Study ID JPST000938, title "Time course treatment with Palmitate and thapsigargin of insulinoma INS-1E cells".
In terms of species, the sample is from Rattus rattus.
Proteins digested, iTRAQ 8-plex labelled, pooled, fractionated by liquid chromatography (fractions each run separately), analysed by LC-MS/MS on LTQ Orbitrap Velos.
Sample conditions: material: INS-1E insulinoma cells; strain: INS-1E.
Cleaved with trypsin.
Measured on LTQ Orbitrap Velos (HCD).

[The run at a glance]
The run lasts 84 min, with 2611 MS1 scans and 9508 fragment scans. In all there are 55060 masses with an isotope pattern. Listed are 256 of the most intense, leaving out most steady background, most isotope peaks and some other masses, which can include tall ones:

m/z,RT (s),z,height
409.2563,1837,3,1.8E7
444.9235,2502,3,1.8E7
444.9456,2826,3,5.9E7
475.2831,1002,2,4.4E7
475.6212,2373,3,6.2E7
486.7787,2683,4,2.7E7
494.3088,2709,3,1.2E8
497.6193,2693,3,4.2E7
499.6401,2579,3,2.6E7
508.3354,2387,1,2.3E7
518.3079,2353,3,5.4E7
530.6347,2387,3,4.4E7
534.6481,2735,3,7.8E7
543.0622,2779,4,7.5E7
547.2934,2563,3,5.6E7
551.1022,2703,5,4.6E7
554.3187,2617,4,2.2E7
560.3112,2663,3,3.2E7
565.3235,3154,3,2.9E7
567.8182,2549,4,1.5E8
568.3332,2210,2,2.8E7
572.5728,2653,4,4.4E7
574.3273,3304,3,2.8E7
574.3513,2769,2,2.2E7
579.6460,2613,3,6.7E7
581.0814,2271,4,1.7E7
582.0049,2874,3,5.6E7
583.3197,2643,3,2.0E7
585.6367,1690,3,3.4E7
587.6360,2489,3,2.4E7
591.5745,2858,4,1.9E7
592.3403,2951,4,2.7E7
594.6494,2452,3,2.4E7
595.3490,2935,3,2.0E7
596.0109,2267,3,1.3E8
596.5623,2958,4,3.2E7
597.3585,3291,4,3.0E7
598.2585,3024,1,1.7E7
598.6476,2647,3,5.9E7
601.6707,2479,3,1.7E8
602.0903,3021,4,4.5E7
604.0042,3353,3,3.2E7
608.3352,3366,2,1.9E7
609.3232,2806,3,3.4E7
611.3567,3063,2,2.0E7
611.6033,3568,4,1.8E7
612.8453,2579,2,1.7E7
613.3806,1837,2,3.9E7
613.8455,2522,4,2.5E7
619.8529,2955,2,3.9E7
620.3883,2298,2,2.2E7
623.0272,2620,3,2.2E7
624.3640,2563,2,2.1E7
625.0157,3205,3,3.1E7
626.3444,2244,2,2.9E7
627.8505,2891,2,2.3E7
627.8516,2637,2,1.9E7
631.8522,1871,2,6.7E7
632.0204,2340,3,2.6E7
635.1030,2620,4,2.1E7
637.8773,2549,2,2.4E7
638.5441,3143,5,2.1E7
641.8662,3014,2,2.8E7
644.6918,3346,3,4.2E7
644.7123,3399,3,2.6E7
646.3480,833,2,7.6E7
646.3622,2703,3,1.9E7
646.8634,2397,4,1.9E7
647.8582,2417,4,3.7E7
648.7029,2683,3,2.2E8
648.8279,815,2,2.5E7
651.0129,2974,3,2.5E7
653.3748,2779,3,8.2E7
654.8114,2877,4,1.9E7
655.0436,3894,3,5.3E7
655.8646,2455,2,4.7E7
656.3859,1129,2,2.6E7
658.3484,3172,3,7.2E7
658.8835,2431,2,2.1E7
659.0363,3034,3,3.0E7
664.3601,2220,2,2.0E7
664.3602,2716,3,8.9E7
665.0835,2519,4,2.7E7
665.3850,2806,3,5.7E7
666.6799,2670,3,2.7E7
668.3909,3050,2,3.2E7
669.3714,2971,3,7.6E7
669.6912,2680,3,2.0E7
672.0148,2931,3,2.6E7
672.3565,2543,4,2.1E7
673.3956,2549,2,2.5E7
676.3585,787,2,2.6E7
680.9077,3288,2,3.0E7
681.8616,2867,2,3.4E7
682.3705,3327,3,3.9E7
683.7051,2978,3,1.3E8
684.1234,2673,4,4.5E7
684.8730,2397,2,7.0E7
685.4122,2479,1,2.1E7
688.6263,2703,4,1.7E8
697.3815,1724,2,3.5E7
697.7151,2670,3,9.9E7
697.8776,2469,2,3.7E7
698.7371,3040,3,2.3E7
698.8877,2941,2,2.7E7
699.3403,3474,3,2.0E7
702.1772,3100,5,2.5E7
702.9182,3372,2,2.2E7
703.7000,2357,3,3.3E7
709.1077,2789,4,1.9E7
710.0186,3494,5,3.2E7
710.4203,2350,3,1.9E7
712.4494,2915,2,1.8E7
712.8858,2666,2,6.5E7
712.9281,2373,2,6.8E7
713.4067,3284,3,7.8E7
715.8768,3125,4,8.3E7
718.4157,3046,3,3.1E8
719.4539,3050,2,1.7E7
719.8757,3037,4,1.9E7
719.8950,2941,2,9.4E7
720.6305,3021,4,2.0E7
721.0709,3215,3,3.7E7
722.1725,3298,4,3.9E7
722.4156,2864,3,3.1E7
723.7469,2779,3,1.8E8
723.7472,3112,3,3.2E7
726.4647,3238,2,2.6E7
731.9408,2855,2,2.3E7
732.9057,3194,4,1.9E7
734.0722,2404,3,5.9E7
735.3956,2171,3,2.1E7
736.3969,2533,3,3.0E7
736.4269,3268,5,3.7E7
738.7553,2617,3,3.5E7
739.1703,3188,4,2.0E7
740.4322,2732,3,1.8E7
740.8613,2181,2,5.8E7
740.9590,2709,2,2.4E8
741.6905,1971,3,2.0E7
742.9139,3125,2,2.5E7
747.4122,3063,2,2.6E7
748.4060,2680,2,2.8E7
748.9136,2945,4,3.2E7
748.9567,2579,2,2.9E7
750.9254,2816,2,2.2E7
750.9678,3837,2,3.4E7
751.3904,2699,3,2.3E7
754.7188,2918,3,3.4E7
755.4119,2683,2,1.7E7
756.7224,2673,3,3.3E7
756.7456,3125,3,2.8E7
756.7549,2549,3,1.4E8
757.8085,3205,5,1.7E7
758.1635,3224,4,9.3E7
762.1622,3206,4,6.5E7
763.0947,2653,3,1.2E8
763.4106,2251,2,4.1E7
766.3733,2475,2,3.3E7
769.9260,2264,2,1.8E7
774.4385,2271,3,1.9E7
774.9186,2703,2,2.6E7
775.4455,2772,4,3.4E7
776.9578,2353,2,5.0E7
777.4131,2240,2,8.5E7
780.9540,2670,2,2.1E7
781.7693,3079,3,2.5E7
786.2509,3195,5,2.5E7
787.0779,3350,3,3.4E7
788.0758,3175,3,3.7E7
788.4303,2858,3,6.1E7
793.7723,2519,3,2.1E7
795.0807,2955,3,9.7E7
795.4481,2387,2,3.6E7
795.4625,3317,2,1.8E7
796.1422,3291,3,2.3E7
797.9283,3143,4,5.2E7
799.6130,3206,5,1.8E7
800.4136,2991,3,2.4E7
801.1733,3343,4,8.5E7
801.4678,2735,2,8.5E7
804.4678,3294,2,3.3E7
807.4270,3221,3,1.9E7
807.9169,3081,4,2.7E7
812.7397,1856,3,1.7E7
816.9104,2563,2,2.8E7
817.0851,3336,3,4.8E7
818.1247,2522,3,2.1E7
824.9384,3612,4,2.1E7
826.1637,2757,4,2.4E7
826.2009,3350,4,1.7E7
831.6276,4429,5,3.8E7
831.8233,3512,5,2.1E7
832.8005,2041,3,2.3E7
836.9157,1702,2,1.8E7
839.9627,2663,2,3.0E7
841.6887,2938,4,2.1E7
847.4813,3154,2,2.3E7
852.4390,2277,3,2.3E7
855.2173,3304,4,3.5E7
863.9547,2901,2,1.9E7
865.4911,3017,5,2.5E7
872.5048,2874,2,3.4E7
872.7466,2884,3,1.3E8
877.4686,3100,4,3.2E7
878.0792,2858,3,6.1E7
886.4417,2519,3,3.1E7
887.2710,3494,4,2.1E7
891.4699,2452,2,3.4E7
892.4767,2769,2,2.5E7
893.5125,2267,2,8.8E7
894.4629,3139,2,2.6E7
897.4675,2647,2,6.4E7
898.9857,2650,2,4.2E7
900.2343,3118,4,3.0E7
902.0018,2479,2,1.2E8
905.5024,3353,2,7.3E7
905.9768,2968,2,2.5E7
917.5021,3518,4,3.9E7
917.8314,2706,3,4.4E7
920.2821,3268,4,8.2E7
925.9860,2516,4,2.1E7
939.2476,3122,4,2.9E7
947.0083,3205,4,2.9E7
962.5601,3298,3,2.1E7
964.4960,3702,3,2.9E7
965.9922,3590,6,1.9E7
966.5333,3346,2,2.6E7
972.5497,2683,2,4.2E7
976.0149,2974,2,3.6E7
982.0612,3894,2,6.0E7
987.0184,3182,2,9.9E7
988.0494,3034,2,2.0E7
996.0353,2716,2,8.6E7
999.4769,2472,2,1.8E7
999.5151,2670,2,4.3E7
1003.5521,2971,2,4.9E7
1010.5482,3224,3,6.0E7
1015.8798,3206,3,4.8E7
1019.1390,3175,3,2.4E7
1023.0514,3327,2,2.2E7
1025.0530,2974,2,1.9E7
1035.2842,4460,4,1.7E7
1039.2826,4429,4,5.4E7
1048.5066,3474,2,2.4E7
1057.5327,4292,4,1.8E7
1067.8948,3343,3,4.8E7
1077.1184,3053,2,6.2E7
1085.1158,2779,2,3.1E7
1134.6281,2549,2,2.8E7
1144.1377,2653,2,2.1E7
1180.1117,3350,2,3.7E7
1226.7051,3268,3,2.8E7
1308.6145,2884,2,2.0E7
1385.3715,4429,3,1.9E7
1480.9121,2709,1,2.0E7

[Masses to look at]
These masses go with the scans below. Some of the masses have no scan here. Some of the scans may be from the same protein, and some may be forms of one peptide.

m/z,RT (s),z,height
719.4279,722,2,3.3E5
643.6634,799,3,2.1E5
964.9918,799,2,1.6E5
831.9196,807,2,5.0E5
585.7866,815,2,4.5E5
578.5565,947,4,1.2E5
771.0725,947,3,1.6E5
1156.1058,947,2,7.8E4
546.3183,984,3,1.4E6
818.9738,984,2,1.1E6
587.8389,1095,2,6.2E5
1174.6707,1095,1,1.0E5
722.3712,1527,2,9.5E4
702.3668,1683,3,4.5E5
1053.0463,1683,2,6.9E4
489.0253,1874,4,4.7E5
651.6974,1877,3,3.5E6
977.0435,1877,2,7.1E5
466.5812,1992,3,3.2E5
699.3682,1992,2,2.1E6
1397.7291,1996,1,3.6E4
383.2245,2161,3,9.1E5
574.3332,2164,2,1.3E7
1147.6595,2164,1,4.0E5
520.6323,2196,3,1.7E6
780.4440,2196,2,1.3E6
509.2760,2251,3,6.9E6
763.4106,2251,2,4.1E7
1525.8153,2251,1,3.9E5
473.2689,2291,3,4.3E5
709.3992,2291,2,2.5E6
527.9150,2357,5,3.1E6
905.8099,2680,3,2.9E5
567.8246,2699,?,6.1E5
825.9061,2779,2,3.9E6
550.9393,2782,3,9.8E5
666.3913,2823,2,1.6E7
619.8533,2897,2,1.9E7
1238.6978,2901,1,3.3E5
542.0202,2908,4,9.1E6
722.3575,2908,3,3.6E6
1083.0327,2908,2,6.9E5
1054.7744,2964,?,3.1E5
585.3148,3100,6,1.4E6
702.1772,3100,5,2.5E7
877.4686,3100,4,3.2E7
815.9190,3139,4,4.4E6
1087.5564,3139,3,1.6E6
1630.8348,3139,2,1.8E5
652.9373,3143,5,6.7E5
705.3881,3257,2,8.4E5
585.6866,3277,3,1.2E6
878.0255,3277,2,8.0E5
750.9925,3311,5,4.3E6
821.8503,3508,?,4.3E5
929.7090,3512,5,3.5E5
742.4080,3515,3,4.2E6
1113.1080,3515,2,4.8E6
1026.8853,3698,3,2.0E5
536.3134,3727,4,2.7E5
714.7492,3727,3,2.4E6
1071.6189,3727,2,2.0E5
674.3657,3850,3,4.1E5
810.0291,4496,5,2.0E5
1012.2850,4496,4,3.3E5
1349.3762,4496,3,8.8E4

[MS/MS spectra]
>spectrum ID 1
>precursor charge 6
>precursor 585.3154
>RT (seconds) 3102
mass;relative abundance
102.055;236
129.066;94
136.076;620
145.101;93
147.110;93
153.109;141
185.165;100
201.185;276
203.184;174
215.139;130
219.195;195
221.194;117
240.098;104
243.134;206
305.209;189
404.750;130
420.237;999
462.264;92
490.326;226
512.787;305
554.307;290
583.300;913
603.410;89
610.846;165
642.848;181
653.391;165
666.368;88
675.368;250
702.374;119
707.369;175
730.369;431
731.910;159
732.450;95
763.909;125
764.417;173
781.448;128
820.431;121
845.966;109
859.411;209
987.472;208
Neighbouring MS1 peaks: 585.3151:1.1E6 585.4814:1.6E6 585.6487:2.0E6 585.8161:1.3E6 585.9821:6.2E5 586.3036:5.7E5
Assignment: (itraq8)-DYFEQYGK(itraq8)IEVIEIM(ox)TDRGSGK(itraq8)
ID confidence: 99%
Fragment annotation:
102.055 → imm E
136.076 → imm Y
215.139 → internal IE-CO
243.134 → internal IE
305.209 → cleaved tag
404.750 → y5++
420.237 → b1
462.264 → y6++
490.326 → y2-H2O
512.787 → y7++
583.300 → b2
603.410 → internal GK(itraq8)I
610.846 → y9-CH4SO++
642.848 → y9++
653.391 → internal YGK(itraq8)
675.368 → y10-CH4SO++
702.374 → a3
707.369 → y10++
730.369 → b3
731.910 → y11-CH4SO++
732.450 → internal GK(itraq8)IE
763.909 → y11++
764.417 → y11++ isotope
781.448 → internal QYGK(itraq8)
820.431 → b8++
859.411 → b4
987.472 → b5

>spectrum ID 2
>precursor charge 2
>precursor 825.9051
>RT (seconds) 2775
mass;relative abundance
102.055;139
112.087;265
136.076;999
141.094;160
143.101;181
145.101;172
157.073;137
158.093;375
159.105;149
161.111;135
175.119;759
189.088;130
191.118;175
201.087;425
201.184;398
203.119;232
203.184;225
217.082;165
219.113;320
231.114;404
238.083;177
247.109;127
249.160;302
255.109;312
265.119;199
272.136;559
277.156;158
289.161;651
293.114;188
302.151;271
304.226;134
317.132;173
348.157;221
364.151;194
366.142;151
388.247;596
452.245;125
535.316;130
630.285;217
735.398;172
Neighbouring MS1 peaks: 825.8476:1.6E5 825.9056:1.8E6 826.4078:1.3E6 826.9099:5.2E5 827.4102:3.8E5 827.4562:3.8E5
Assignment: (itraq8)-M(ox)FAEYLASENR
ID confidence: 90%
Fragment annotation:
102.055 → imm E
112.087 → imm R-NH3
136.076 → imm Y
158.093 → y1-NH3
175.119 → y1
272.136 → y2-NH3
289.161 → y2
348.157 → internal FAE
364.151 → internal AEY
452.245 → b1
535.316 → b2-CH4SO
735.398 → b4-CH4SO

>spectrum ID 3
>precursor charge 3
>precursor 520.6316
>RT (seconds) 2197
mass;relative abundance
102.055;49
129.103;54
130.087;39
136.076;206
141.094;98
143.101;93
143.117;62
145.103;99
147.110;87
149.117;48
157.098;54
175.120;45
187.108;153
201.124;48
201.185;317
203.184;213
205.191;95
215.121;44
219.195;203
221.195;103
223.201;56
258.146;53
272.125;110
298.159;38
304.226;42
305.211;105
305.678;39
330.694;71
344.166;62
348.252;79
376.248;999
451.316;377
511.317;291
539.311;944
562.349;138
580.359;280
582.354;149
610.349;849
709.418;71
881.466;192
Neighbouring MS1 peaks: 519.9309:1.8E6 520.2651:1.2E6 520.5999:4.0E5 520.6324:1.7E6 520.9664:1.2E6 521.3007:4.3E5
Assignment: (itraq8)-AYAVGDVEK(itraq8)
ID confidence: 99%
Fragment annotation:
102.055 → imm E
129.103 → internal VG-CO
136.076 → imm Y
157.098 → internal VG
272.125 → internal VGD
305.211 → cleaved tag
348.252 → a1
376.248 → b1
451.316 → y1
511.317 → a2
539.311 → b2
562.349 → y2-H2O
580.359 → y2
582.354 → a3
610.349 → b3
709.418 → b4
881.466 → b6

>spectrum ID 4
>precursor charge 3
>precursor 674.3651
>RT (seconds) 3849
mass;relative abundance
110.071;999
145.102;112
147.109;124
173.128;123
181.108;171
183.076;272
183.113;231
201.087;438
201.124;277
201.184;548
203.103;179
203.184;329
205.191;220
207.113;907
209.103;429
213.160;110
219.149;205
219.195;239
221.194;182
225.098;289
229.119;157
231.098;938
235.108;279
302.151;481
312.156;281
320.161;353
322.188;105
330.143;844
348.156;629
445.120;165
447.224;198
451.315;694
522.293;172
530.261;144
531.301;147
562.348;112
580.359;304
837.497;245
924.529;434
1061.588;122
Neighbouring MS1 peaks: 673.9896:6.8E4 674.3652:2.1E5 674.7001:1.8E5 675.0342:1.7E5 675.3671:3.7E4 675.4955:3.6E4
Assignment: (ac)-ASFVTEVLAHSGSLEK(itraq8)
ID confidence: 99%
Fragment annotation:
110.071 → imm H
173.128 → internal VT-CO
181.108 → internal AH-CO
183.076 → b2-H2O
183.113 → internal VT-H2O
201.087 → b2
201.124 → internal VT
203.103 → internal TE-CO
207.113 → internal SF-CO
209.103 → internal AH
213.160 → internal VL
225.098 → internal HS
229.119 → internal EV
231.098 → internal TE
235.108 → internal SF
320.161 → a3
322.188 → internal LAH
330.143 → b3-H2O
348.156 → b3
447.224 → b4
451.315 → y1
522.293 → y7-H2O++
530.261 → b5-H2O
531.301 → y7++
562.348 → y2-H2O
580.359 → y2
837.497 → y5
924.529 → y6
1061.588 → y7

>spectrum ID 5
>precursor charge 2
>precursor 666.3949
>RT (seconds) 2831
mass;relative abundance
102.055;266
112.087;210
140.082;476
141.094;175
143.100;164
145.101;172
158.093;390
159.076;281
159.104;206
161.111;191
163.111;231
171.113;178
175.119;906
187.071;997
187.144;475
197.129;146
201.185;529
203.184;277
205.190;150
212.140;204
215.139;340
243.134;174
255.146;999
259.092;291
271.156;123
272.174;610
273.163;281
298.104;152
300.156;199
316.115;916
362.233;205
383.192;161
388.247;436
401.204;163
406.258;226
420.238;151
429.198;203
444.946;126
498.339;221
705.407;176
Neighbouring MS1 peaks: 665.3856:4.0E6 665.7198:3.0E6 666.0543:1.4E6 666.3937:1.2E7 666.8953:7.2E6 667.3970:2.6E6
Assignment: (itraq8)-TIGEELLPR
ID confidence: 99%
Fragment annotation:
102.055 → imm E
112.087 → imm R-NH3
158.093 → y1-NH3
175.119 → y1
255.146 → y2-NH3
272.174 → y2
298.104 → internal GEE-H2O
300.156 → internal IGE
316.115 → internal GEE
406.258 → b1
429.198 → internal IGEE
498.339 → y4
705.407 → b4

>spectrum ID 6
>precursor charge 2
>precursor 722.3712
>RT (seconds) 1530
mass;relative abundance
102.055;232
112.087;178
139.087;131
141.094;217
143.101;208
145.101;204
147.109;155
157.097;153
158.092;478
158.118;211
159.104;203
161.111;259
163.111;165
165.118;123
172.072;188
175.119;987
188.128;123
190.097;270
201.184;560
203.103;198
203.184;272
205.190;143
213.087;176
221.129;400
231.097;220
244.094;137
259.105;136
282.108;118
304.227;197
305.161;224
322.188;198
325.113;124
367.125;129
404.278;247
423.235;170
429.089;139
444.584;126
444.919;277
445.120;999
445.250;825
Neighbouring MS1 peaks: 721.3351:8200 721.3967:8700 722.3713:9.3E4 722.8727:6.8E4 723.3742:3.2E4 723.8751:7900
Assignment: (itraq8)-VTESGNETFR
ID confidence: 90%
Fragment annotation:
102.055 → imm E
112.087 → imm R-NH3
158.092 → y1-NH3
175.119 → y1
259.105 → internal SGN
305.161 → y2-NH3
322.188 → y2
404.278 → b1
423.235 → y3

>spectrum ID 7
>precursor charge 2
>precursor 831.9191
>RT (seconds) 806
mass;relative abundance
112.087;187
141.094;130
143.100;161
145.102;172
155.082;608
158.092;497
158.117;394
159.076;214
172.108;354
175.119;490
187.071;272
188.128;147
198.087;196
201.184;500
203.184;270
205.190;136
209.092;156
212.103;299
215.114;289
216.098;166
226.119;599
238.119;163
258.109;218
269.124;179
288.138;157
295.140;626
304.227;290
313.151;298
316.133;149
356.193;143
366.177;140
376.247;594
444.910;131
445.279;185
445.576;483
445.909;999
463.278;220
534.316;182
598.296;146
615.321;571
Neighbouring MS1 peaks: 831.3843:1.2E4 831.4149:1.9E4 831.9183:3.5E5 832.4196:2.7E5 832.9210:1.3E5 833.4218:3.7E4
Assignment: (itraq8)-ASAAEGAGEPGASAGR
ID confidence: 90%
Fragment annotation:
112.087 → imm R-NH3
158.092 → y1-NH3
175.119 → y1
198.087 → internal GAS-H2O
215.114 → y2-NH3
216.098 → internal GAS
226.119 → internal PGA
258.109 → internal AEG
313.151 → internal PGAS
376.247 → b1
463.278 → b2
534.316 → b3
598.296 → y7-NH3
615.321 → y7

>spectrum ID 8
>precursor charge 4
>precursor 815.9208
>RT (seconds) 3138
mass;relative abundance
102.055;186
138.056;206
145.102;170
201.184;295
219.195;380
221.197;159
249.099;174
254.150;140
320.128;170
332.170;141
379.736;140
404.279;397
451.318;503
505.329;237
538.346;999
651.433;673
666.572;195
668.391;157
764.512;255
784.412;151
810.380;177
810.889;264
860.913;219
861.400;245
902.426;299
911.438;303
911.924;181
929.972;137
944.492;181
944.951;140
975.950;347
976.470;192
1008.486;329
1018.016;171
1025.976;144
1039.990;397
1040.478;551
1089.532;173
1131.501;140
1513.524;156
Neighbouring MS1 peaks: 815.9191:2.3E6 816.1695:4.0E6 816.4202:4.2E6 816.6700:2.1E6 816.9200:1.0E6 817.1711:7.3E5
Assignment: (itraq8)-VTYM(ox)EEERNFTTEQVTAM(ox)LLSK(itraq8)
ID confidence: 99%
Fragment annotation:
102.055 → imm E
320.128 → internal TAM(ox)
404.279 → b1
451.318 → y1
505.329 → b2
538.346 → y2
651.433 → y3
668.391 → b3
764.512 → y4
810.380 → b10++
810.889 → b10++ isotope
860.913 → b11++
902.426 → b12-H2O++
911.438 → b12++
944.492 → b5
975.950 → b13++
1039.990 → b14++
1040.478 → b14++ isotope
1089.532 → b15++
1131.501 → b16-NH3++

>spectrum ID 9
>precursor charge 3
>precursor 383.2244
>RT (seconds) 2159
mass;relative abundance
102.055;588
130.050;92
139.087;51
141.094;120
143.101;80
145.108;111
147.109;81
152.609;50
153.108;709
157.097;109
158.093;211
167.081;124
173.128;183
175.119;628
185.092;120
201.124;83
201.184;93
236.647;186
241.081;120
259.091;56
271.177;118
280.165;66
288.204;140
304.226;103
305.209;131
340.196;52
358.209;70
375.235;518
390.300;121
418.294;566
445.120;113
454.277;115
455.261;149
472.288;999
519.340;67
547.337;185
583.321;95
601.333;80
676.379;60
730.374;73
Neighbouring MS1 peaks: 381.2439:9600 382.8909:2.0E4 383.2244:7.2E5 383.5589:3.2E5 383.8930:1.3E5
Assignment: (itraq8)-LEEPSLR
ID confidence: 99%
Fragment annotation:
102.055 → imm E
157.097 → internal PS-CO
158.093 → y1-NH3
167.081 → internal PS-H2O
173.128 → internal SL-CO
175.119 → y1
185.092 → internal PS
201.124 → internal SL
236.647 → y4++
241.081 → internal EE-H2O
259.091 → internal EE
271.177 → y2-NH3
288.204 → y2
305.209 → cleaved tag
358.209 → y3-NH3
375.235 → y3
390.300 → a1
418.294 → b1
454.277 → y4-H2O
455.261 → y4-NH3
472.288 → y4
519.340 → a2
547.337 → b2
583.321 → y5-H2O
601.333 → y5
676.379 → b3
730.374 → y6

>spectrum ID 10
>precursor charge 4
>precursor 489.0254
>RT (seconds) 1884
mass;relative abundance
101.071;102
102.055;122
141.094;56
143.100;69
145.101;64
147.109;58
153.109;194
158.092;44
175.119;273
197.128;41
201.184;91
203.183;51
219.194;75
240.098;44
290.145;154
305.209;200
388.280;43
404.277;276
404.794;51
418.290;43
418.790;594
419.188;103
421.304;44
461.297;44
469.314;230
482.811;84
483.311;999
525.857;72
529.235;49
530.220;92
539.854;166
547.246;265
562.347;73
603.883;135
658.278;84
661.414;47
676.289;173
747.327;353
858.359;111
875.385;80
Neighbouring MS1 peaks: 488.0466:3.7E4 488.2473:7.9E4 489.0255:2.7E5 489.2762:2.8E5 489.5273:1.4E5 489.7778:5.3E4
Assignment: (itraq8)-VK(itraq8)ELQAEQEDR
ID confidence: 99%
Fragment annotation:
101.071 → imm Q
102.055 → imm E
158.092 → y1-NH3
175.119 → y1
290.145 → y2
305.209 → cleaved tag
404.277 → b1
418.790 → b2++
419.188 → y3
483.311 → b3++
529.235 → y4-H2O
530.220 → y4-NH3
539.854 → b4++
547.246 → y4
562.347 → internal K(itraq8)E
603.883 → b5++
658.278 → y5-H2O
676.289 → y5
747.327 → y6
858.359 → y7-NH3
875.385 → y7

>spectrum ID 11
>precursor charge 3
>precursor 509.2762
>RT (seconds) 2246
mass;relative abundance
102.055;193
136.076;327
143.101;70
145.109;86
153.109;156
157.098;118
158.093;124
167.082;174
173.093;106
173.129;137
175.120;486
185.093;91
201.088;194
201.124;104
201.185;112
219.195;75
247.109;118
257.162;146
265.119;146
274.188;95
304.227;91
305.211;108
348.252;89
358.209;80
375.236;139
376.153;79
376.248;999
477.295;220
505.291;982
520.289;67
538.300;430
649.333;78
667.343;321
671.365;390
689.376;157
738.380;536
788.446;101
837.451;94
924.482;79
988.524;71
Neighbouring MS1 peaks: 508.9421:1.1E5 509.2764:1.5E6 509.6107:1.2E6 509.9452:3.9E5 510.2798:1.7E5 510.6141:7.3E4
Assignment: (itraq8)-AEPSVAEYTVR
ID confidence: 99%
Fragment annotation:
102.055 → imm E
136.076 → imm Y
157.098 → internal PS-CO
158.093 → y1-NH3
167.082 → internal PS-H2O
173.093 → internal AE-CO
173.129 → internal TV-CO
175.120 → y1
185.093 → internal PS
201.088 → internal AE
201.124 → internal TV
247.109 → internal YT-H2O
257.162 → y2-NH3
265.119 → internal YT
274.188 → y2
305.211 → cleaved tag
348.252 → a1
358.209 → y3-NH3
375.236 → y3
376.248 → b1
477.295 → a2
505.291 → b2
520.289 → y4-H2O
538.300 → y4
649.333 → y5-H2O
667.343 → y5
671.365 → b4-H2O
689.376 → b4
738.380 → y6
788.446 → b5
837.451 → y7
924.482 → y8
988.524 → b7

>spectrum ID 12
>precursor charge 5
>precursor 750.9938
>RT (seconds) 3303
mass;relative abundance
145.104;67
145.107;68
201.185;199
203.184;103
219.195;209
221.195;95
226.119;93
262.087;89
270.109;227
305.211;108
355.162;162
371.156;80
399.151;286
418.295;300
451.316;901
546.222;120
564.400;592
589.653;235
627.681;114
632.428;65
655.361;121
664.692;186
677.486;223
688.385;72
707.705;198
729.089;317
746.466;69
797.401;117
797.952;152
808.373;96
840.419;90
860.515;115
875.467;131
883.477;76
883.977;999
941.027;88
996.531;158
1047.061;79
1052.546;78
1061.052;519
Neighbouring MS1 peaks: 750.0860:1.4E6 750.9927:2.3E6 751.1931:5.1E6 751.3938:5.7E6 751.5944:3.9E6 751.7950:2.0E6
Assignment: (itraq8)-ITLNNVGHLRGDGDPQEPGDEFFNM(ox)LIK(itraq8)
ID confidence: 90%
Fragment annotation:
226.119 → internal PQ
262.087 → internal NM(ox)
270.109 → internal GDP
305.211 → cleaved tag
355.162 → internal PQE
399.151 → internal EPGD
418.295 → b1
451.316 → y1
546.222 → internal PGDEF
564.400 → y2
589.653 → b14+++
632.428 → b3
664.692 → b16+++
677.486 → y3
707.705 → b17+++
746.466 → b4
797.401 → b20+++
797.952 → b12++
840.419 → b21+++
860.515 → b5
875.467 → b14-NH3++
883.977 → b14++
996.531 → b16++
1052.546 → b17-NH3++
1061.052 → b17++

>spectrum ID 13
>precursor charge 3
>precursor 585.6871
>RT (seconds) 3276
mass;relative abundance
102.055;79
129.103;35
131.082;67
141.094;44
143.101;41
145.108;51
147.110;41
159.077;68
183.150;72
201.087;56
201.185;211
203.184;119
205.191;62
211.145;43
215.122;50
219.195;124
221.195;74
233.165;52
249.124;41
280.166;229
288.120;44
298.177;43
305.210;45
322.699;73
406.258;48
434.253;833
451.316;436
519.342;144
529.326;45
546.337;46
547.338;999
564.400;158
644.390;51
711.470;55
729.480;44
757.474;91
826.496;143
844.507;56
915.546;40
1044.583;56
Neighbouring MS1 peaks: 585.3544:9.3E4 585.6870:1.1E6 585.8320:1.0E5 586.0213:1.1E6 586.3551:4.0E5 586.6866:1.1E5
Assignment: (itraq8)-ELPLSAEFLK(itraq8)
ID confidence: 99%
Fragment annotation:
102.055 → imm E
131.082 → internal SA-CO
159.077 → internal SA
183.150 → internal LP-CO
201.087 → internal AE
211.145 → internal LP
280.166 → internal PLS-H2O
288.120 → internal SAE
298.177 → internal PLS
305.210 → cleaved tag
406.258 → a1
434.253 → b1
451.316 → y1
519.342 → a2
529.326 → b2-H2O
547.338 → b2
564.400 → y2
644.390 → b3
711.470 → y3
729.480 → a4
757.474 → b4
826.496 → b5-H2O
844.507 → b5
915.546 → b6
1044.583 → b7

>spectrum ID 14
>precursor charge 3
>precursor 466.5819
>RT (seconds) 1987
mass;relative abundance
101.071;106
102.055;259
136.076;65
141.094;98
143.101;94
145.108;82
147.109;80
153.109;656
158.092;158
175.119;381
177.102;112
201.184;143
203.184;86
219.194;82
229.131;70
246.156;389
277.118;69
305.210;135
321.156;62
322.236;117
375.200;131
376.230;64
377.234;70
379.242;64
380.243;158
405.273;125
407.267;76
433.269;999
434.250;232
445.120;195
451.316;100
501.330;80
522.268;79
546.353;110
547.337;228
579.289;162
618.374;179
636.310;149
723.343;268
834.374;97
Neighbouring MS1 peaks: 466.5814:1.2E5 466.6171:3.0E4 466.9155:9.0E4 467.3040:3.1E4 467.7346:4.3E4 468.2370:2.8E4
Assignment: (itraq8)-QLESGGFEAR
ID confidence: 99%
Fragment annotation:
101.071 → imm Q
102.055 → imm E
158.092 → y1-NH3
175.119 → y1
229.131 → y2-NH3
246.156 → y2
277.118 → internal FE
305.210 → cleaved tag
375.200 → y3
405.273 → a1
433.269 → b1
522.268 → y4
546.353 → b2
579.289 → y5
636.310 → y6
723.343 → y7
834.374 → y8-H2O

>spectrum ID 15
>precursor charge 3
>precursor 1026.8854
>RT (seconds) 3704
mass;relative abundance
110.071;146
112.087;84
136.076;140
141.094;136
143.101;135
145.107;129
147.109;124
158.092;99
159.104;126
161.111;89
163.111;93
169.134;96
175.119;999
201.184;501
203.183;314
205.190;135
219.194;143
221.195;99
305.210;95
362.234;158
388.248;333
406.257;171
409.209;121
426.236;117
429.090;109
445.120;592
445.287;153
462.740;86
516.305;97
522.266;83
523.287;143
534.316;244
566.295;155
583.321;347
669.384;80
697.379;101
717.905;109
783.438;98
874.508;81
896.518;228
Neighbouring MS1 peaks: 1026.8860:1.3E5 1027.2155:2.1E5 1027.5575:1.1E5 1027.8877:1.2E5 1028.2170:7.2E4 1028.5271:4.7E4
Assignment: (itraq8)-TQYSSAM(ox)LESLLPGIRDLSLPPVDR
ID confidence: 90%
Fragment annotation:
112.087 → imm R-NH3
136.076 → imm Y
158.092 → y1-NH3
175.119 → y1
305.210 → cleaved tag
406.257 → b1
409.209 → internal PPVD
516.305 → b2-H2O
534.316 → b2
566.295 → y5-NH3
583.321 → y5
669.384 → y12++
697.379 → b3
717.905 → y13++
783.438 → y7
874.508 → y16++
896.518 → y8

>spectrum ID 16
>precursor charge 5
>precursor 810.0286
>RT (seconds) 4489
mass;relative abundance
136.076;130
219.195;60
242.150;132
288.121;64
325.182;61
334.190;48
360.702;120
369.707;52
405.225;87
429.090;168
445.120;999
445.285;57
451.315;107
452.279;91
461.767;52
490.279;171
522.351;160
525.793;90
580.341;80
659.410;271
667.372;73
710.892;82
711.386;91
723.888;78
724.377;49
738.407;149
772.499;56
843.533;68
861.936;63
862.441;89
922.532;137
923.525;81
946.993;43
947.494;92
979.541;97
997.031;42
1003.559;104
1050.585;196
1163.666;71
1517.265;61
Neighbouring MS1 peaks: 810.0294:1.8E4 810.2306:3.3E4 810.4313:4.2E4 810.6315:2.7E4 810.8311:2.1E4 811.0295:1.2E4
Assignment: (itraq8)-FQSAAIGALQEASEAYLVGLFEDTNLC(cam)AIHAK(itraq8)
ID confidence: 99%
Fragment annotation:
136.076 → imm Y
242.150 → internal LQ
288.121 → internal EAS
451.315 → y1
452.279 → b1
522.351 → y2
580.341 → b2
659.410 → y3
667.372 → b3
723.888 → y10++
724.377 → y10++ isotope
738.407 → b4
772.499 → y4
843.533 → y5
861.936 → y12++
862.441 → y12++ isotope
922.532 → b6
923.525 → b6 isotope
946.993 → y14++
947.494 → y14++ isotope
979.541 → b7
1003.559 → y6
1050.585 → b8
1163.666 → b9

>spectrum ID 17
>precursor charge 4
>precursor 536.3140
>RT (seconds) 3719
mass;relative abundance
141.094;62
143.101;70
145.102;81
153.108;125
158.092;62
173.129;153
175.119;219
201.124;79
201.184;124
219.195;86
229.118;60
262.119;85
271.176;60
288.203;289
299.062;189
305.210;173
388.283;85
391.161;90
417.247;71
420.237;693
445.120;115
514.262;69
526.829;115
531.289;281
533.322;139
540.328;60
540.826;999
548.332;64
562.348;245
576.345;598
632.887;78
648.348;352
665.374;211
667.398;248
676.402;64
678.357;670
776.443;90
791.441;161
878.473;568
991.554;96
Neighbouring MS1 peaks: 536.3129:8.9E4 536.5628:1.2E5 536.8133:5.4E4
Assignment: (itraq8)-DIDK(itraq8)ALSIFNELR
ID confidence: 99%
Fragment annotation:
158.092 → y1-NH3
173.129 → internal LS-CO
175.119 → y1
201.124 → internal LS
229.118 → internal ID
262.119 → internal FN
271.176 → y2-NH3
288.203 → y2
305.210 → cleaved tag
391.161 → internal FNE
417.247 → y3
420.237 → b1
514.262 → y4-NH3
531.289 → y4
533.322 → b2
540.826 → b4++
548.332 → internal DK(itraq8)
576.345 → b5++
632.887 → b6++
648.348 → b3
667.398 → b7-H2O++
676.402 → b7++
678.357 → y5
791.441 → y6
878.473 → y7
991.554 → y8

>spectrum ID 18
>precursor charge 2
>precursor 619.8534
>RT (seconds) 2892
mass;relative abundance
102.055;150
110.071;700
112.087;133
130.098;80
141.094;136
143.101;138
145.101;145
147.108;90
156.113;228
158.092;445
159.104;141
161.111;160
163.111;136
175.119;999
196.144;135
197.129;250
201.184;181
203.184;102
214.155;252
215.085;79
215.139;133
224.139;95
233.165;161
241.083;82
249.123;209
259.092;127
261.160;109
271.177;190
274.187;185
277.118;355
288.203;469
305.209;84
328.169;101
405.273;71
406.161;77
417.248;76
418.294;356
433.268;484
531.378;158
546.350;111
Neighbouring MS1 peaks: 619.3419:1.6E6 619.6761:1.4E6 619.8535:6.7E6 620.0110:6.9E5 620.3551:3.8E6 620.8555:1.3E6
Assignment: (itraq8)-QLFEELR
ID confidence: 99%
Fragment annotation:
102.055 → imm E
112.087 → imm R-NH3
158.092 → y1-NH3
175.119 → y1
271.177 → y2-NH3
288.203 → y2
305.209 → cleaved tag
405.273 → a1
406.161 → internal FEE
417.248 → y3
433.268 → b1
546.350 → b2

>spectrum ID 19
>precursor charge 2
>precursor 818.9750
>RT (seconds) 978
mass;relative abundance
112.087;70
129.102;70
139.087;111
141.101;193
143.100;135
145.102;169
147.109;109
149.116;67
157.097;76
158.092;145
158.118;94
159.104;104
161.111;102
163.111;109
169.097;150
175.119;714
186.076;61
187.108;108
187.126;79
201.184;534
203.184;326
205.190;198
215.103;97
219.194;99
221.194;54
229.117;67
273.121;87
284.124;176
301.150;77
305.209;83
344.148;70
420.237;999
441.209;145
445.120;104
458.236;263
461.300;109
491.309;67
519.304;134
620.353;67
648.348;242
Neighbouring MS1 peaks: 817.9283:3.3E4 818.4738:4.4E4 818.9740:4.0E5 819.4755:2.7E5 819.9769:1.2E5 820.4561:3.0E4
Assignment: (itraq8)-DVEVK(itraq8)PADR
ID confidence: 99%
Fragment annotation:
112.087 → imm R-NH3
141.101 → internal PA-CO
158.092 → y1-NH3
169.097 → internal PA
175.119 → y1
229.117 → internal VE
273.121 → y2-NH3
284.124 → internal PAD
305.209 → cleaved tag
344.148 → y3-NH3
420.237 → b1
441.209 → y4-NH3
458.236 → y4
491.309 → a2
519.304 → b2
620.353 → a3
648.348 → b3

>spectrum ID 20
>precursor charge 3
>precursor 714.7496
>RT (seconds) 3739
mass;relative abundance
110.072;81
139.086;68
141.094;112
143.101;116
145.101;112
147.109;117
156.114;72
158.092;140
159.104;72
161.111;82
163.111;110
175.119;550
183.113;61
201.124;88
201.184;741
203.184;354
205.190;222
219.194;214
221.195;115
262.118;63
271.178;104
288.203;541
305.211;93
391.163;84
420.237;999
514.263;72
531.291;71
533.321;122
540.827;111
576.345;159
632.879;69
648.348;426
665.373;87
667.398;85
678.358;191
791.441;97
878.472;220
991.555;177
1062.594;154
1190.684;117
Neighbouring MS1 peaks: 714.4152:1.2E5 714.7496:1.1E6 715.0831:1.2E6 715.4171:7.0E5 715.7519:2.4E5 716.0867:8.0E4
Same neutral mass as scan 17, in a different charge state and at about the same time. Recurring here: that scan's b6++, y1, y2, y4, y5, y6, y7 and y8.
Assignment: (itraq8)-DIDK(itraq8)ALSIFNELR
ID confidence: 99%
Fragment annotation:
158.092 → y1-NH3
175.119 → y1
183.113 → internal LS-H2O
201.124 → internal LS
262.118 → internal FN
271.178 → y2-NH3
288.203 → y2
305.211 → cleaved tag
391.163 → internal FNE
420.237 → b1
514.263 → y4-NH3
531.291 → y4
533.321 → b2
540.827 → b4++
576.345 → b5++
632.879 → b6++
648.348 → b3
667.398 → b7-H2O++
678.358 → y5
791.441 → y6
878.472 → y7
991.555 → y8
1062.594 → y9

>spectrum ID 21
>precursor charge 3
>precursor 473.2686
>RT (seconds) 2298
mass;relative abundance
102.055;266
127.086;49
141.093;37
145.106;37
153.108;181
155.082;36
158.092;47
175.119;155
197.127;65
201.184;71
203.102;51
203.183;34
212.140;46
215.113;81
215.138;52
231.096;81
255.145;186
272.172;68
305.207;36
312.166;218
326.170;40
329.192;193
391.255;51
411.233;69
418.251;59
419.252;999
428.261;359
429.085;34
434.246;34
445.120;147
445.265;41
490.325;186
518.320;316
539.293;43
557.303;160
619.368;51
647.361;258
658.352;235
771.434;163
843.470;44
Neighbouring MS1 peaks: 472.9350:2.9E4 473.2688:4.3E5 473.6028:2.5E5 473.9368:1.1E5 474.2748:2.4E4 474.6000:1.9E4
Assignment: (itraq8)-NVELTEVGPR
ID confidence: 99%
Fragment annotation:
102.055 → imm E
127.086 → internal GP-CO
155.082 → internal GP
158.092 → y1-NH3
175.119 → y1
197.127 → internal LT-H2O
203.102 → internal TE-CO
215.138 → internal LT
231.096 → internal TE
255.145 → y2-NH3
272.172 → y2
305.207 → cleaved tag
312.166 → y3-NH3
329.192 → y3
391.255 → a1
411.233 → y4-NH3
419.252 → b1
428.261 → y4
490.325 → a2
518.320 → b2
539.293 → y5-H2O
557.303 → y5
619.368 → a3
647.361 → b3
658.352 → y6
771.434 → y7

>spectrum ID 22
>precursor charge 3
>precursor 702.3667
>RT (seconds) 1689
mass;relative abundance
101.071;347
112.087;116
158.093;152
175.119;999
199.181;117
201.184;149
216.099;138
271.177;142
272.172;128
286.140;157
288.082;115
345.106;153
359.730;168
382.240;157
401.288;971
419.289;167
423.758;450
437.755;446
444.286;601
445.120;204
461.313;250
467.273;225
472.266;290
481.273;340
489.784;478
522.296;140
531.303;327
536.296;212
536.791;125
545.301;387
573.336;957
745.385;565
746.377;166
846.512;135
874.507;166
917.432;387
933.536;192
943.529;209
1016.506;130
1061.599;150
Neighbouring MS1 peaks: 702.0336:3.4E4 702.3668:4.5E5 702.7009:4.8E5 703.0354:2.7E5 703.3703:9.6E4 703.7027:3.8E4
Assignment: (itraq8)-RPSTQSQVGDGDGDLIR
ID confidence: 99%
Fragment annotation:
101.071 → imm Q
112.087 → imm R-NH3
158.093 → y1-NH3
175.119 → y1
216.099 → internal QS
271.177 → y2-NH3
286.140 → internal PST
288.082 → internal DGD
345.106 → internal GDGD
401.288 → y3
437.755 → b5++
461.313 → b1
472.266 → b6-H2O++
481.273 → b6++
536.296 → b7-H2O++
536.791 → b7-NH3++
545.301 → b7++
573.336 → y5
745.385 → y7
746.377 → y7 isotope
846.512 → a5
874.507 → b5
917.432 → y9
943.529 → b6-H2O
1016.506 → y10

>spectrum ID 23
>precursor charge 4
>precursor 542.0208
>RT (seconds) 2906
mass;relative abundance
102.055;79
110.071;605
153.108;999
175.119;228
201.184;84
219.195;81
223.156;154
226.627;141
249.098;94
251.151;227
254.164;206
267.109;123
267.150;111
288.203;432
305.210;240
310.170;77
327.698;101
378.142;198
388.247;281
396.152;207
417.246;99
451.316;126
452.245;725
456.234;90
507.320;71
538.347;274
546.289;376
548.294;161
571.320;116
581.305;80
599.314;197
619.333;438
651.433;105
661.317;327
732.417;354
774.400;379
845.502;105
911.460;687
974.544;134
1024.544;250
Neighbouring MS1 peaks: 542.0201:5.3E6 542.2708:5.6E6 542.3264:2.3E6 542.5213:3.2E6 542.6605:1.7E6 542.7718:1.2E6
Assignment: (itraq8)-M(ox)FFEEHLHLDEEIR
ID confidence: 99%
Fragment annotation:
102.055 → imm E
110.071 → imm H
175.119 → y1
223.156 → internal HL-CO
249.098 → internal EH-H2O
251.151 → internal HL
267.109 → internal EH
288.203 → y2
305.210 → cleaved tag
378.142 → internal EEH-H2O
396.152 → internal EEH
417.246 → y3
452.245 → b1
456.234 → y7++
546.289 → y4
571.320 → a2
581.305 → y9++
599.314 → b2
661.317 → y5
774.400 → y6
911.460 → y7
1024.544 → y8
Looks chimeric with: (itraq8)-ENALLELSK(itraq8), charge 3, m/z 542.33; its peaks: y1 451.316, y2 538.347, b2 548.294, b3 619.333, y3 651.433, b4 732.417, b5 845.502, b6 974.544

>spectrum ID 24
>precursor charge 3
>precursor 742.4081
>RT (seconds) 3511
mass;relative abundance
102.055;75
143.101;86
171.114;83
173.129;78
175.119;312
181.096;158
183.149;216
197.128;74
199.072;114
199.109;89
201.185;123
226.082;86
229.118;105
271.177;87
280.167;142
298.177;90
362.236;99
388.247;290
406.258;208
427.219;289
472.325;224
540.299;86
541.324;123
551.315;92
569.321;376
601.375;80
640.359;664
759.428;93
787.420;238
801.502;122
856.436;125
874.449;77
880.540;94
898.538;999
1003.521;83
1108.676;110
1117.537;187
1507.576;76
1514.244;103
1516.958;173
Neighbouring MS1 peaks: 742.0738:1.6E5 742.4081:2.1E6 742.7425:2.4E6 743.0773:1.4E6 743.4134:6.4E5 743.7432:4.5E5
Assignment: (itraq8)-TYAFSENPLPTVEIAIR
ID confidence: 99%
Fragment annotation:
102.055 → imm E
171.114 → internal PT-CO
175.119 → y1
181.096 → internal PT-H2O
199.109 → internal PT
229.118 → internal VE
271.177 → y2-NH3
280.167 → internal PTV-H2O
298.177 → internal PTV
406.258 → b1
427.219 → internal PTVE
472.325 → y4
540.299 → internal PTVEI
541.324 → a2
551.315 → b2-H2O
569.321 → b2
601.375 → y5
640.359 → b3
759.428 → a4
787.420 → b4
801.502 → y7
856.436 → b5-H2O
874.449 → b5
880.540 → y8-H2O
898.538 → y8
1003.521 → b6
1108.676 → y10
1117.537 → b7

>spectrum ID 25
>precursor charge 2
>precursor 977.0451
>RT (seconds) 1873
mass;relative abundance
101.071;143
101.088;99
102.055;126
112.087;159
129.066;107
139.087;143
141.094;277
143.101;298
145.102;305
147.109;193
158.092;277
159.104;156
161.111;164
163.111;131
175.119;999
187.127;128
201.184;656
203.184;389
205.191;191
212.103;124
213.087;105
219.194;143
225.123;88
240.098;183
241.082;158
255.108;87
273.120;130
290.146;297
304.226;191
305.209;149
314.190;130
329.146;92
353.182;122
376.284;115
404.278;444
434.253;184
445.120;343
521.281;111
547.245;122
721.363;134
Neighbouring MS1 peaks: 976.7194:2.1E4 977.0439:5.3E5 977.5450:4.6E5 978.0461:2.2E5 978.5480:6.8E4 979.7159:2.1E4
Same neutral mass as scan 10, in a different charge state and at about the same time. The peaks in common include scan 10's b1, y1, y2 and y4.
Assignment: (itraq8)-VK(itraq8)ELQAEQEDR
ID confidence: 90%
Fragment annotation:
101.071 → imm Q
102.055 → imm E
112.087 → imm R-NH3
158.092 → y1-NH3
175.119 → y1
273.120 → y2-NH3
290.146 → y2
305.209 → cleaved tag
329.146 → internal QAE
376.284 → a1
404.278 → b1
547.245 → y4

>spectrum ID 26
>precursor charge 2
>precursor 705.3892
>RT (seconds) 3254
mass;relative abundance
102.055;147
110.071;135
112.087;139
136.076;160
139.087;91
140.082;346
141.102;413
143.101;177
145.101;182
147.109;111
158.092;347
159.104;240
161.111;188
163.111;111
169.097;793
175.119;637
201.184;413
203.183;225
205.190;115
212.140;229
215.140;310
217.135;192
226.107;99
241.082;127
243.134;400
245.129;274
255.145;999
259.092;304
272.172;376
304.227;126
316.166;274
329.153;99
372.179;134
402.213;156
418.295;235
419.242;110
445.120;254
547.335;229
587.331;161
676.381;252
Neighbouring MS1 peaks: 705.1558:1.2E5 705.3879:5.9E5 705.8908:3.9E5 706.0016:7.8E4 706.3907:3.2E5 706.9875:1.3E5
Assignment: (itraq8)-LEEFPAFPR
ID confidence: 99%
Fragment annotation:
102.055 → imm E
112.087 → imm R-NH3
158.092 → y1-NH3
175.119 → y1
255.145 → y2-NH3
272.172 → y2
316.166 → internal FPA
402.213 → y3-NH3
418.295 → b1
419.242 → y3
547.335 → b2
587.331 → y5
676.381 → b3

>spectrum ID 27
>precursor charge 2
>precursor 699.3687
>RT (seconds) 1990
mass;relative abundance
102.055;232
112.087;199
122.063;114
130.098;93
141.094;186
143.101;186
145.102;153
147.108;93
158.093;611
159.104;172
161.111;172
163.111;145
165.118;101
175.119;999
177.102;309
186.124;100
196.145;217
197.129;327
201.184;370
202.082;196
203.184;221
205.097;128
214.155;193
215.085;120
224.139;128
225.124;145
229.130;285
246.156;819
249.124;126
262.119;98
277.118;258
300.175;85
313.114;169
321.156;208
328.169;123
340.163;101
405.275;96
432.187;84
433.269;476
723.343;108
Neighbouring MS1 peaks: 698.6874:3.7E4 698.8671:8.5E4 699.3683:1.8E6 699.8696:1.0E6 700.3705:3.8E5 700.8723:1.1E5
The same neutral mass as scan 14, at another charge and at about the same time. Shared peaks include that scan's b1, y1, y2 and y7.
Assignment: (itraq8)-QLESGGFEAR
ID confidence: 90%
Fragment annotation:
102.055 → imm E
112.087 → imm R-NH3
158.093 → y1-NH3
175.119 → y1
202.082 → internal SGG
229.130 → y2-NH3
246.156 → y2
262.119 → internal GGF
405.275 → a1
433.269 → b1
723.343 → y7

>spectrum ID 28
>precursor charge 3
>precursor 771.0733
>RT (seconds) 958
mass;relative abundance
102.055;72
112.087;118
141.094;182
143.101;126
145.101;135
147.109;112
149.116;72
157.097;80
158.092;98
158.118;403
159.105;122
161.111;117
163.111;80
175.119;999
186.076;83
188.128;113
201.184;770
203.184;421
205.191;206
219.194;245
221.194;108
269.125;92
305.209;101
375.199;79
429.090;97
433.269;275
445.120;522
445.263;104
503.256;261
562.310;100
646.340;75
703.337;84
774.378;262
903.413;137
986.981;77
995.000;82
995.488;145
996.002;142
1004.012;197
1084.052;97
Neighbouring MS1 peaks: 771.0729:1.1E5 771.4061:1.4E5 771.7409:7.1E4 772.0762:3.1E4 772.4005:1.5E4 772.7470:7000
Assignment: (itraq8)-QEEREK(itraq8)EAAEQAER
ID confidence: 99%
Fragment annotation:
102.055 → imm E
112.087 → imm R-NH3
158.092 → y1-NH3
175.119 → y1
305.209 → cleaved tag
375.199 → y3
433.269 → b1
503.256 → y4
562.310 → b2
703.337 → y6
774.378 → y7
903.413 → y8
996.002 → b12-NH3++

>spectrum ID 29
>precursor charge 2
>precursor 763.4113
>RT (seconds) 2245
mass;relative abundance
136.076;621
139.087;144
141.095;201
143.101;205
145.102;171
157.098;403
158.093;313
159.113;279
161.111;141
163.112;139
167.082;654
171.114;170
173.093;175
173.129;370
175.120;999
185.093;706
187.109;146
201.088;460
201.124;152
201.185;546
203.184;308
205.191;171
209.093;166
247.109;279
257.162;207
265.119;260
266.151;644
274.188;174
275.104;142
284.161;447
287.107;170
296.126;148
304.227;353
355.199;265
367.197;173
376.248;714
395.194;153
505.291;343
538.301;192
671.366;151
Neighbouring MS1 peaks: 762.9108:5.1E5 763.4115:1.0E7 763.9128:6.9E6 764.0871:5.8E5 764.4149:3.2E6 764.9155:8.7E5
Same neutral mass as scan 11, at another charge and at about the same time. The peaks in common include scan 11's b1, b2, y1, y2 and y4.
Assignment: (itraq8)-AEPSVAEYTVR
ID confidence: 99%
Fragment annotation:
136.076 → imm Y
158.093 → y1-NH3
175.120 → y1
257.162 → y2-NH3
266.151 → internal PSV-H2O
274.188 → y2
284.161 → internal PSV
355.199 → internal PSVA
376.248 → b1
505.291 → b2
538.301 → y4
671.366 → b4-H2O

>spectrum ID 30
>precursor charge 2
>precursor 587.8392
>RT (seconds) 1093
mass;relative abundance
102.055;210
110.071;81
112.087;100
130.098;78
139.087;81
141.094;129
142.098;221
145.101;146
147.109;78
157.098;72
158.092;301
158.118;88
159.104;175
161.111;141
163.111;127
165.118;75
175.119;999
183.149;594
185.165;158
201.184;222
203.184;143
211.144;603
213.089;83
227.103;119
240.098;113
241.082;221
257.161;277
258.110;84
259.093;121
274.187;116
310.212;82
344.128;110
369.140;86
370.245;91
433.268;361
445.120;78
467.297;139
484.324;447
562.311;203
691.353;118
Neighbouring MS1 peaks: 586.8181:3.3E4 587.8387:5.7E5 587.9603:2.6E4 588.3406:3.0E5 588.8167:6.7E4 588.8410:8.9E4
Assignment: (itraq8)-QEEPLVR
ID confidence: 99%
Fragment annotation:
102.055 → imm E
112.087 → imm R-NH3
158.092 → y1-NH3
175.119 → y1
257.161 → y2-NH3
274.187 → y2
310.212 → internal PLV
370.245 → y3-NH3
433.268 → b1
467.297 → y4-NH3
484.324 → y4
562.311 → b2
691.353 → b3

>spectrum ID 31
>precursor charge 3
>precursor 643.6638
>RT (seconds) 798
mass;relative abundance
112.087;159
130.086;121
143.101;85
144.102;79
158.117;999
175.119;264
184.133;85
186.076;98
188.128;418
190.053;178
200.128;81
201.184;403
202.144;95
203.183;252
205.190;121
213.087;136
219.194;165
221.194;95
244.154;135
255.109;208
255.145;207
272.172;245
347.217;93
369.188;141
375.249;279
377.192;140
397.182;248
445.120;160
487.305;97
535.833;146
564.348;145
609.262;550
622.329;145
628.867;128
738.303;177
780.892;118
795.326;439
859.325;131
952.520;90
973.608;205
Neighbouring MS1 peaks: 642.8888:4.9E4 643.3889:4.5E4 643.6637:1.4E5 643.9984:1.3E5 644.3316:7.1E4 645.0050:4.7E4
Assignment: (ac)-M(ox)DRPDEGPPAK(itraq8)TPR
ID confidence: 99%
Fragment annotation:
112.087 → imm R-NH3
175.119 → y1
190.053 → b1
255.145 → y2-NH3
272.172 → y2
369.188 → internal DRP
397.182 → b3-CH4SO
487.305 → y6++
535.833 → y7++
564.348 → y8++
609.262 → b5-CH4SO
622.329 → precursor-CH4SO+++
628.867 → y9++
738.303 → b6-CH4SO
795.326 → b7-CH4SO
859.325 → b7
973.608 → y6

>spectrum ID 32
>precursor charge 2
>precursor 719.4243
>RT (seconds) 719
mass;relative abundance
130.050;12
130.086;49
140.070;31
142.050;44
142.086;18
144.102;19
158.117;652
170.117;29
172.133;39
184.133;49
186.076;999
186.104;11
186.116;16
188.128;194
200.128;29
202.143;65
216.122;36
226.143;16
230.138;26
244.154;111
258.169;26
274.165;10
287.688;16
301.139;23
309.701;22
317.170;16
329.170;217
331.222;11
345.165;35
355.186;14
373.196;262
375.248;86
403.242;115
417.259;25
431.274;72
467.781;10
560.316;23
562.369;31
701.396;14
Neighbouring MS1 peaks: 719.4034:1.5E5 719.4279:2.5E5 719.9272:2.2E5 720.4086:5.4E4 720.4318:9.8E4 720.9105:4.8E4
Assignment: (itraq8)-ELGSGLFGVVR
ID confidence: 60%
Fragment annotation:
560.316 → y5-NH3

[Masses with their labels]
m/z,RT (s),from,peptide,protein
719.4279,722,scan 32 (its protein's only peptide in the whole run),(itraq8)-ELGSGLFGVVR (uncertain),"Tec, if the peptide is right (rests on one peptide)"
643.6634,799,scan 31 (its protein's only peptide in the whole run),(ac)-M(ox)DRPDEGPPAK(itraq8)TPR,Tspyl2 (rests on one peptide)
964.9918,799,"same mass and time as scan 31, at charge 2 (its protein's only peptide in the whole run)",(ac)-M(ox)DRPDEGPPAK(itraq8)TPR,Tspyl2 (rests on one peptide)
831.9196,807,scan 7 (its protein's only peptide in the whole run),(itraq8)-ASAAEGAGEPGASAGR,Wdr26 (rests on one peptide)
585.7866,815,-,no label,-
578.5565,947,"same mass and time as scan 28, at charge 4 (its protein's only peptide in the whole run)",(itraq8)-QEEREK(itraq8)EAAEQAER,Smarce1 (rests on one peptide)
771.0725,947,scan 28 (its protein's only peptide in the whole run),(itraq8)-QEEREK(itraq8)EAAEQAER,Smarce1 (rests on one peptide)
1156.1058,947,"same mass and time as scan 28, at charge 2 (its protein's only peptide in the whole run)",(itraq8)-QEEREK(itraq8)EAAEQAER,Smarce1 (rests on one peptide)
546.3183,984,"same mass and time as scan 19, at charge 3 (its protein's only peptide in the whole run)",(itraq8)-DVEVK(itraq8)PADR,Man1b1 (rests on one peptide)
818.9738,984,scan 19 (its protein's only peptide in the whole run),(itraq8)-DVEVK(itraq8)PADR,Man1b1 (rests on one peptide)
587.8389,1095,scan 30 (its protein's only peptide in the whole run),(itraq8)-QEEPLVR,Zc3h11a (rests on one peptide)
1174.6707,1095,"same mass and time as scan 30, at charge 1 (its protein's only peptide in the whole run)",(itraq8)-QEEPLVR,Zc3h11a (rests on one peptide)
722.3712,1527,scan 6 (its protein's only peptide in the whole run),(itraq8)-VTESGNETFR,Ctsf (rests on one peptide)
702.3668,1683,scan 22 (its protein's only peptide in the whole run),(itraq8)-RPSTQSQVGDGDGDLIR,Rab36 (rests on one peptide)
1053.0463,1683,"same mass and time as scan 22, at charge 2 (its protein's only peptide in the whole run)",(itraq8)-RPSTQSQVGDGDGDLIR,Rab36 (rests on one peptide)
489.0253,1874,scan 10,(itraq8)-VK(itraq8)ELQAEQEDR,Hdlbp
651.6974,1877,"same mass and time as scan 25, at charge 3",(itraq8)-VK(itraq8)ELQAEQEDR,Hdlbp
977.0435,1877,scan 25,(itraq8)-VK(itraq8)ELQAEQEDR,Hdlbp
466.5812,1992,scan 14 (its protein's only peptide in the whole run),(itraq8)-QLESGGFEAR,Exoc8 (rests on one peptide)
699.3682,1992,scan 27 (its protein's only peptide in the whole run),(itraq8)-QLESGGFEAR,Exoc8 (rests on one peptide)
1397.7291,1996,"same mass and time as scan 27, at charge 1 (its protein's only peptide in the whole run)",(itraq8)-QLESGGFEAR,Exoc8 (rests on one peptide)
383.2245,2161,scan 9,(itraq8)-LEEPSLR,Dnm1l
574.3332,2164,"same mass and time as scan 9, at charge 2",(itraq8)-LEEPSLR,Dnm1l
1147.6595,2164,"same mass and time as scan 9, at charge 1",(itraq8)-LEEPSLR,Dnm1l
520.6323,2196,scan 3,(itraq8)-AYAVGDVEK(itraq8),Cdc23
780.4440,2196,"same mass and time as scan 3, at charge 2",(itraq8)-AYAVGDVEK(itraq8),Cdc23
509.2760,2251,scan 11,(itraq8)-AEPSVAEYTVR,Dnajc3
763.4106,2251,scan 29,(itraq8)-AEPSVAEYTVR,Dnajc3
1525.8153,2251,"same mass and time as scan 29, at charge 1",(itraq8)-AEPSVAEYTVR,Dnajc3
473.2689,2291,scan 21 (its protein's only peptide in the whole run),(itraq8)-NVELTEVGPR,Imp4 (rests on one peptide)
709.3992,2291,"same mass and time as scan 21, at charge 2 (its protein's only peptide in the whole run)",(itraq8)-NVELTEVGPR,Imp4 (rests on one peptide)
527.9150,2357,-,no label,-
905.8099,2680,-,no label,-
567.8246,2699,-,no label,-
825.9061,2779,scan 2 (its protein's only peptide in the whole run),(itraq8)-M(ox)FAEYLASENR,Cope (rests on one peptide)
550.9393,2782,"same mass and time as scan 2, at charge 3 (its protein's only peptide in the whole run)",(itraq8)-M(ox)FAEYLASENR,Cope (rests on one peptide)
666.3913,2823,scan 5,(itraq8)-TIGEELLPR,Hip1
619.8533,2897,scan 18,(itraq8)-QLFEELR,a variant or close relative of Pkm
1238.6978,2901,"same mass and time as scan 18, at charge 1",(itraq8)-QLFEELR,a variant or close relative of Pkm
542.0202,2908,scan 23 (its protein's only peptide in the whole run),(itraq8)-M(ox)FFEEHLHLDEEIR,Adi1 (rests on one peptide)
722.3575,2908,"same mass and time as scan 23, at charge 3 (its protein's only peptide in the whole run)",(itraq8)-M(ox)FFEEHLHLDEEIR,Adi1 (rests on one peptide)
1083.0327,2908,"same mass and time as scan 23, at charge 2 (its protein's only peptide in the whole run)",(itraq8)-M(ox)FFEEHLHLDEEIR,Adi1 (rests on one peptide)
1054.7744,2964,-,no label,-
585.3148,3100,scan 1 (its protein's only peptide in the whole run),(itraq8)-DYFEQYGK(itraq8)IEVIEIM(ox)TDRGSGK(itraq8),Hnrnpa1 (rests on one peptide)
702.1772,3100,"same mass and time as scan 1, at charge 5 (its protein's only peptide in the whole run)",(itraq8)-DYFEQYGK(itraq8)IEVIEIM(ox)TDRGSGK(itraq8),Hnrnpa1 (rests on one peptide)
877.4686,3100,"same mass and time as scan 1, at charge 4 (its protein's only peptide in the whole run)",(itraq8)-DYFEQYGK(itraq8)IEVIEIM(ox)TDRGSGK(itraq8),Hnrnpa1 (rests on one peptide)
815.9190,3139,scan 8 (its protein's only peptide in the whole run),(itraq8)-VTYM(ox)EEERNFTTEQVTAM(ox)LLSK(itraq8),Hspa4 (rests on one peptide)
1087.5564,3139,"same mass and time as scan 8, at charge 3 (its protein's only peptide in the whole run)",(itraq8)-VTYM(ox)EEERNFTTEQVTAM(ox)LLSK(itraq8),Hspa4 (rests on one peptide)
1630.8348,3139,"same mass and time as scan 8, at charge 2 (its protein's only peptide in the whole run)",(itraq8)-VTYM(ox)EEERNFTTEQVTAM(ox)LLSK(itraq8),Hspa4 (rests on one peptide)
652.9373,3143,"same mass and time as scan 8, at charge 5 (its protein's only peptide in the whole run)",(itraq8)-VTYM(ox)EEERNFTTEQVTAM(ox)LLSK(itraq8),Hspa4 (rests on one peptide)
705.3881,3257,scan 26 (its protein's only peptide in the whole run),(itraq8)-LEEFPAFPR,Snx15 (rests on one peptide)
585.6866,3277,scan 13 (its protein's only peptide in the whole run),(itraq8)-ELPLSAEFLK(itraq8),Thada (rests on one peptide)
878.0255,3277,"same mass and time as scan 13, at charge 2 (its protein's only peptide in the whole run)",(itraq8)-ELPLSAEFLK(itraq8),Thada (rests on one peptide)
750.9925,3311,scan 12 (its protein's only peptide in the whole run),(itraq8)-ITLNNVGHLRGDGDPQEPGDEFFNM(ox)LIK(itraq8),Gpsm1 (rests on one peptide)
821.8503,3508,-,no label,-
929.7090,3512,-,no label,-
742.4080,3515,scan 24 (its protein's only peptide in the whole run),(itraq8)-TYAFSENPLPTVEIAIR,Smarcb1 (rests on one peptide)
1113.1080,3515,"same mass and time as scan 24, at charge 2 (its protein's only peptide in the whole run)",(itraq8)-TYAFSENPLPTVEIAIR,Smarcb1 (rests on one peptide)
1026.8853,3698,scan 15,(itraq8)-TQYSSAM(ox)LESLLPGIRDLSLPPVDR,Npepps
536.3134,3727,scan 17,(itraq8)-DIDK(itraq8)ALSIFNELR,Cdc23
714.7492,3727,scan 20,(itraq8)-DIDK(itraq8)ALSIFNELR,Cdc23
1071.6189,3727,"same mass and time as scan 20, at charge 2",(itraq8)-DIDK(itraq8)ALSIFNELR,Cdc23
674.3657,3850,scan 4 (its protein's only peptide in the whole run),(ac)-ASFVTEVLAHSGSLEK(itraq8),Zw10 (rests on one peptide)
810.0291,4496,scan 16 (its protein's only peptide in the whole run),(itraq8)-FQSAAIGALQEASEAYLVGLFEDTNLC(cam)AIHAK(itraq8),H3-3b (rests on one peptide)
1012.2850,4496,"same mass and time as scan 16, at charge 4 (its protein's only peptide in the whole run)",(itraq8)-FQSAAIGALQEASEAYLVGLFEDTNLC(cam)AIHAK(itraq8),H3-3b (rests on one peptide)
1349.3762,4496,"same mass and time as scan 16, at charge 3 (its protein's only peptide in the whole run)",(itraq8)-FQSAAIGALQEASEAYLVGLFEDTNLC(cam)AIHAK(itraq8),H3-3b (rests on one peptide)

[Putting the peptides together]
- Scans 3, 17 and 20: 2 peptides of Cell division cycle 23 (Cdc23, A0A8I6AB31, Rattus norvegicus). These scans cover residues 278-290 and 459-467 of its 597 residues.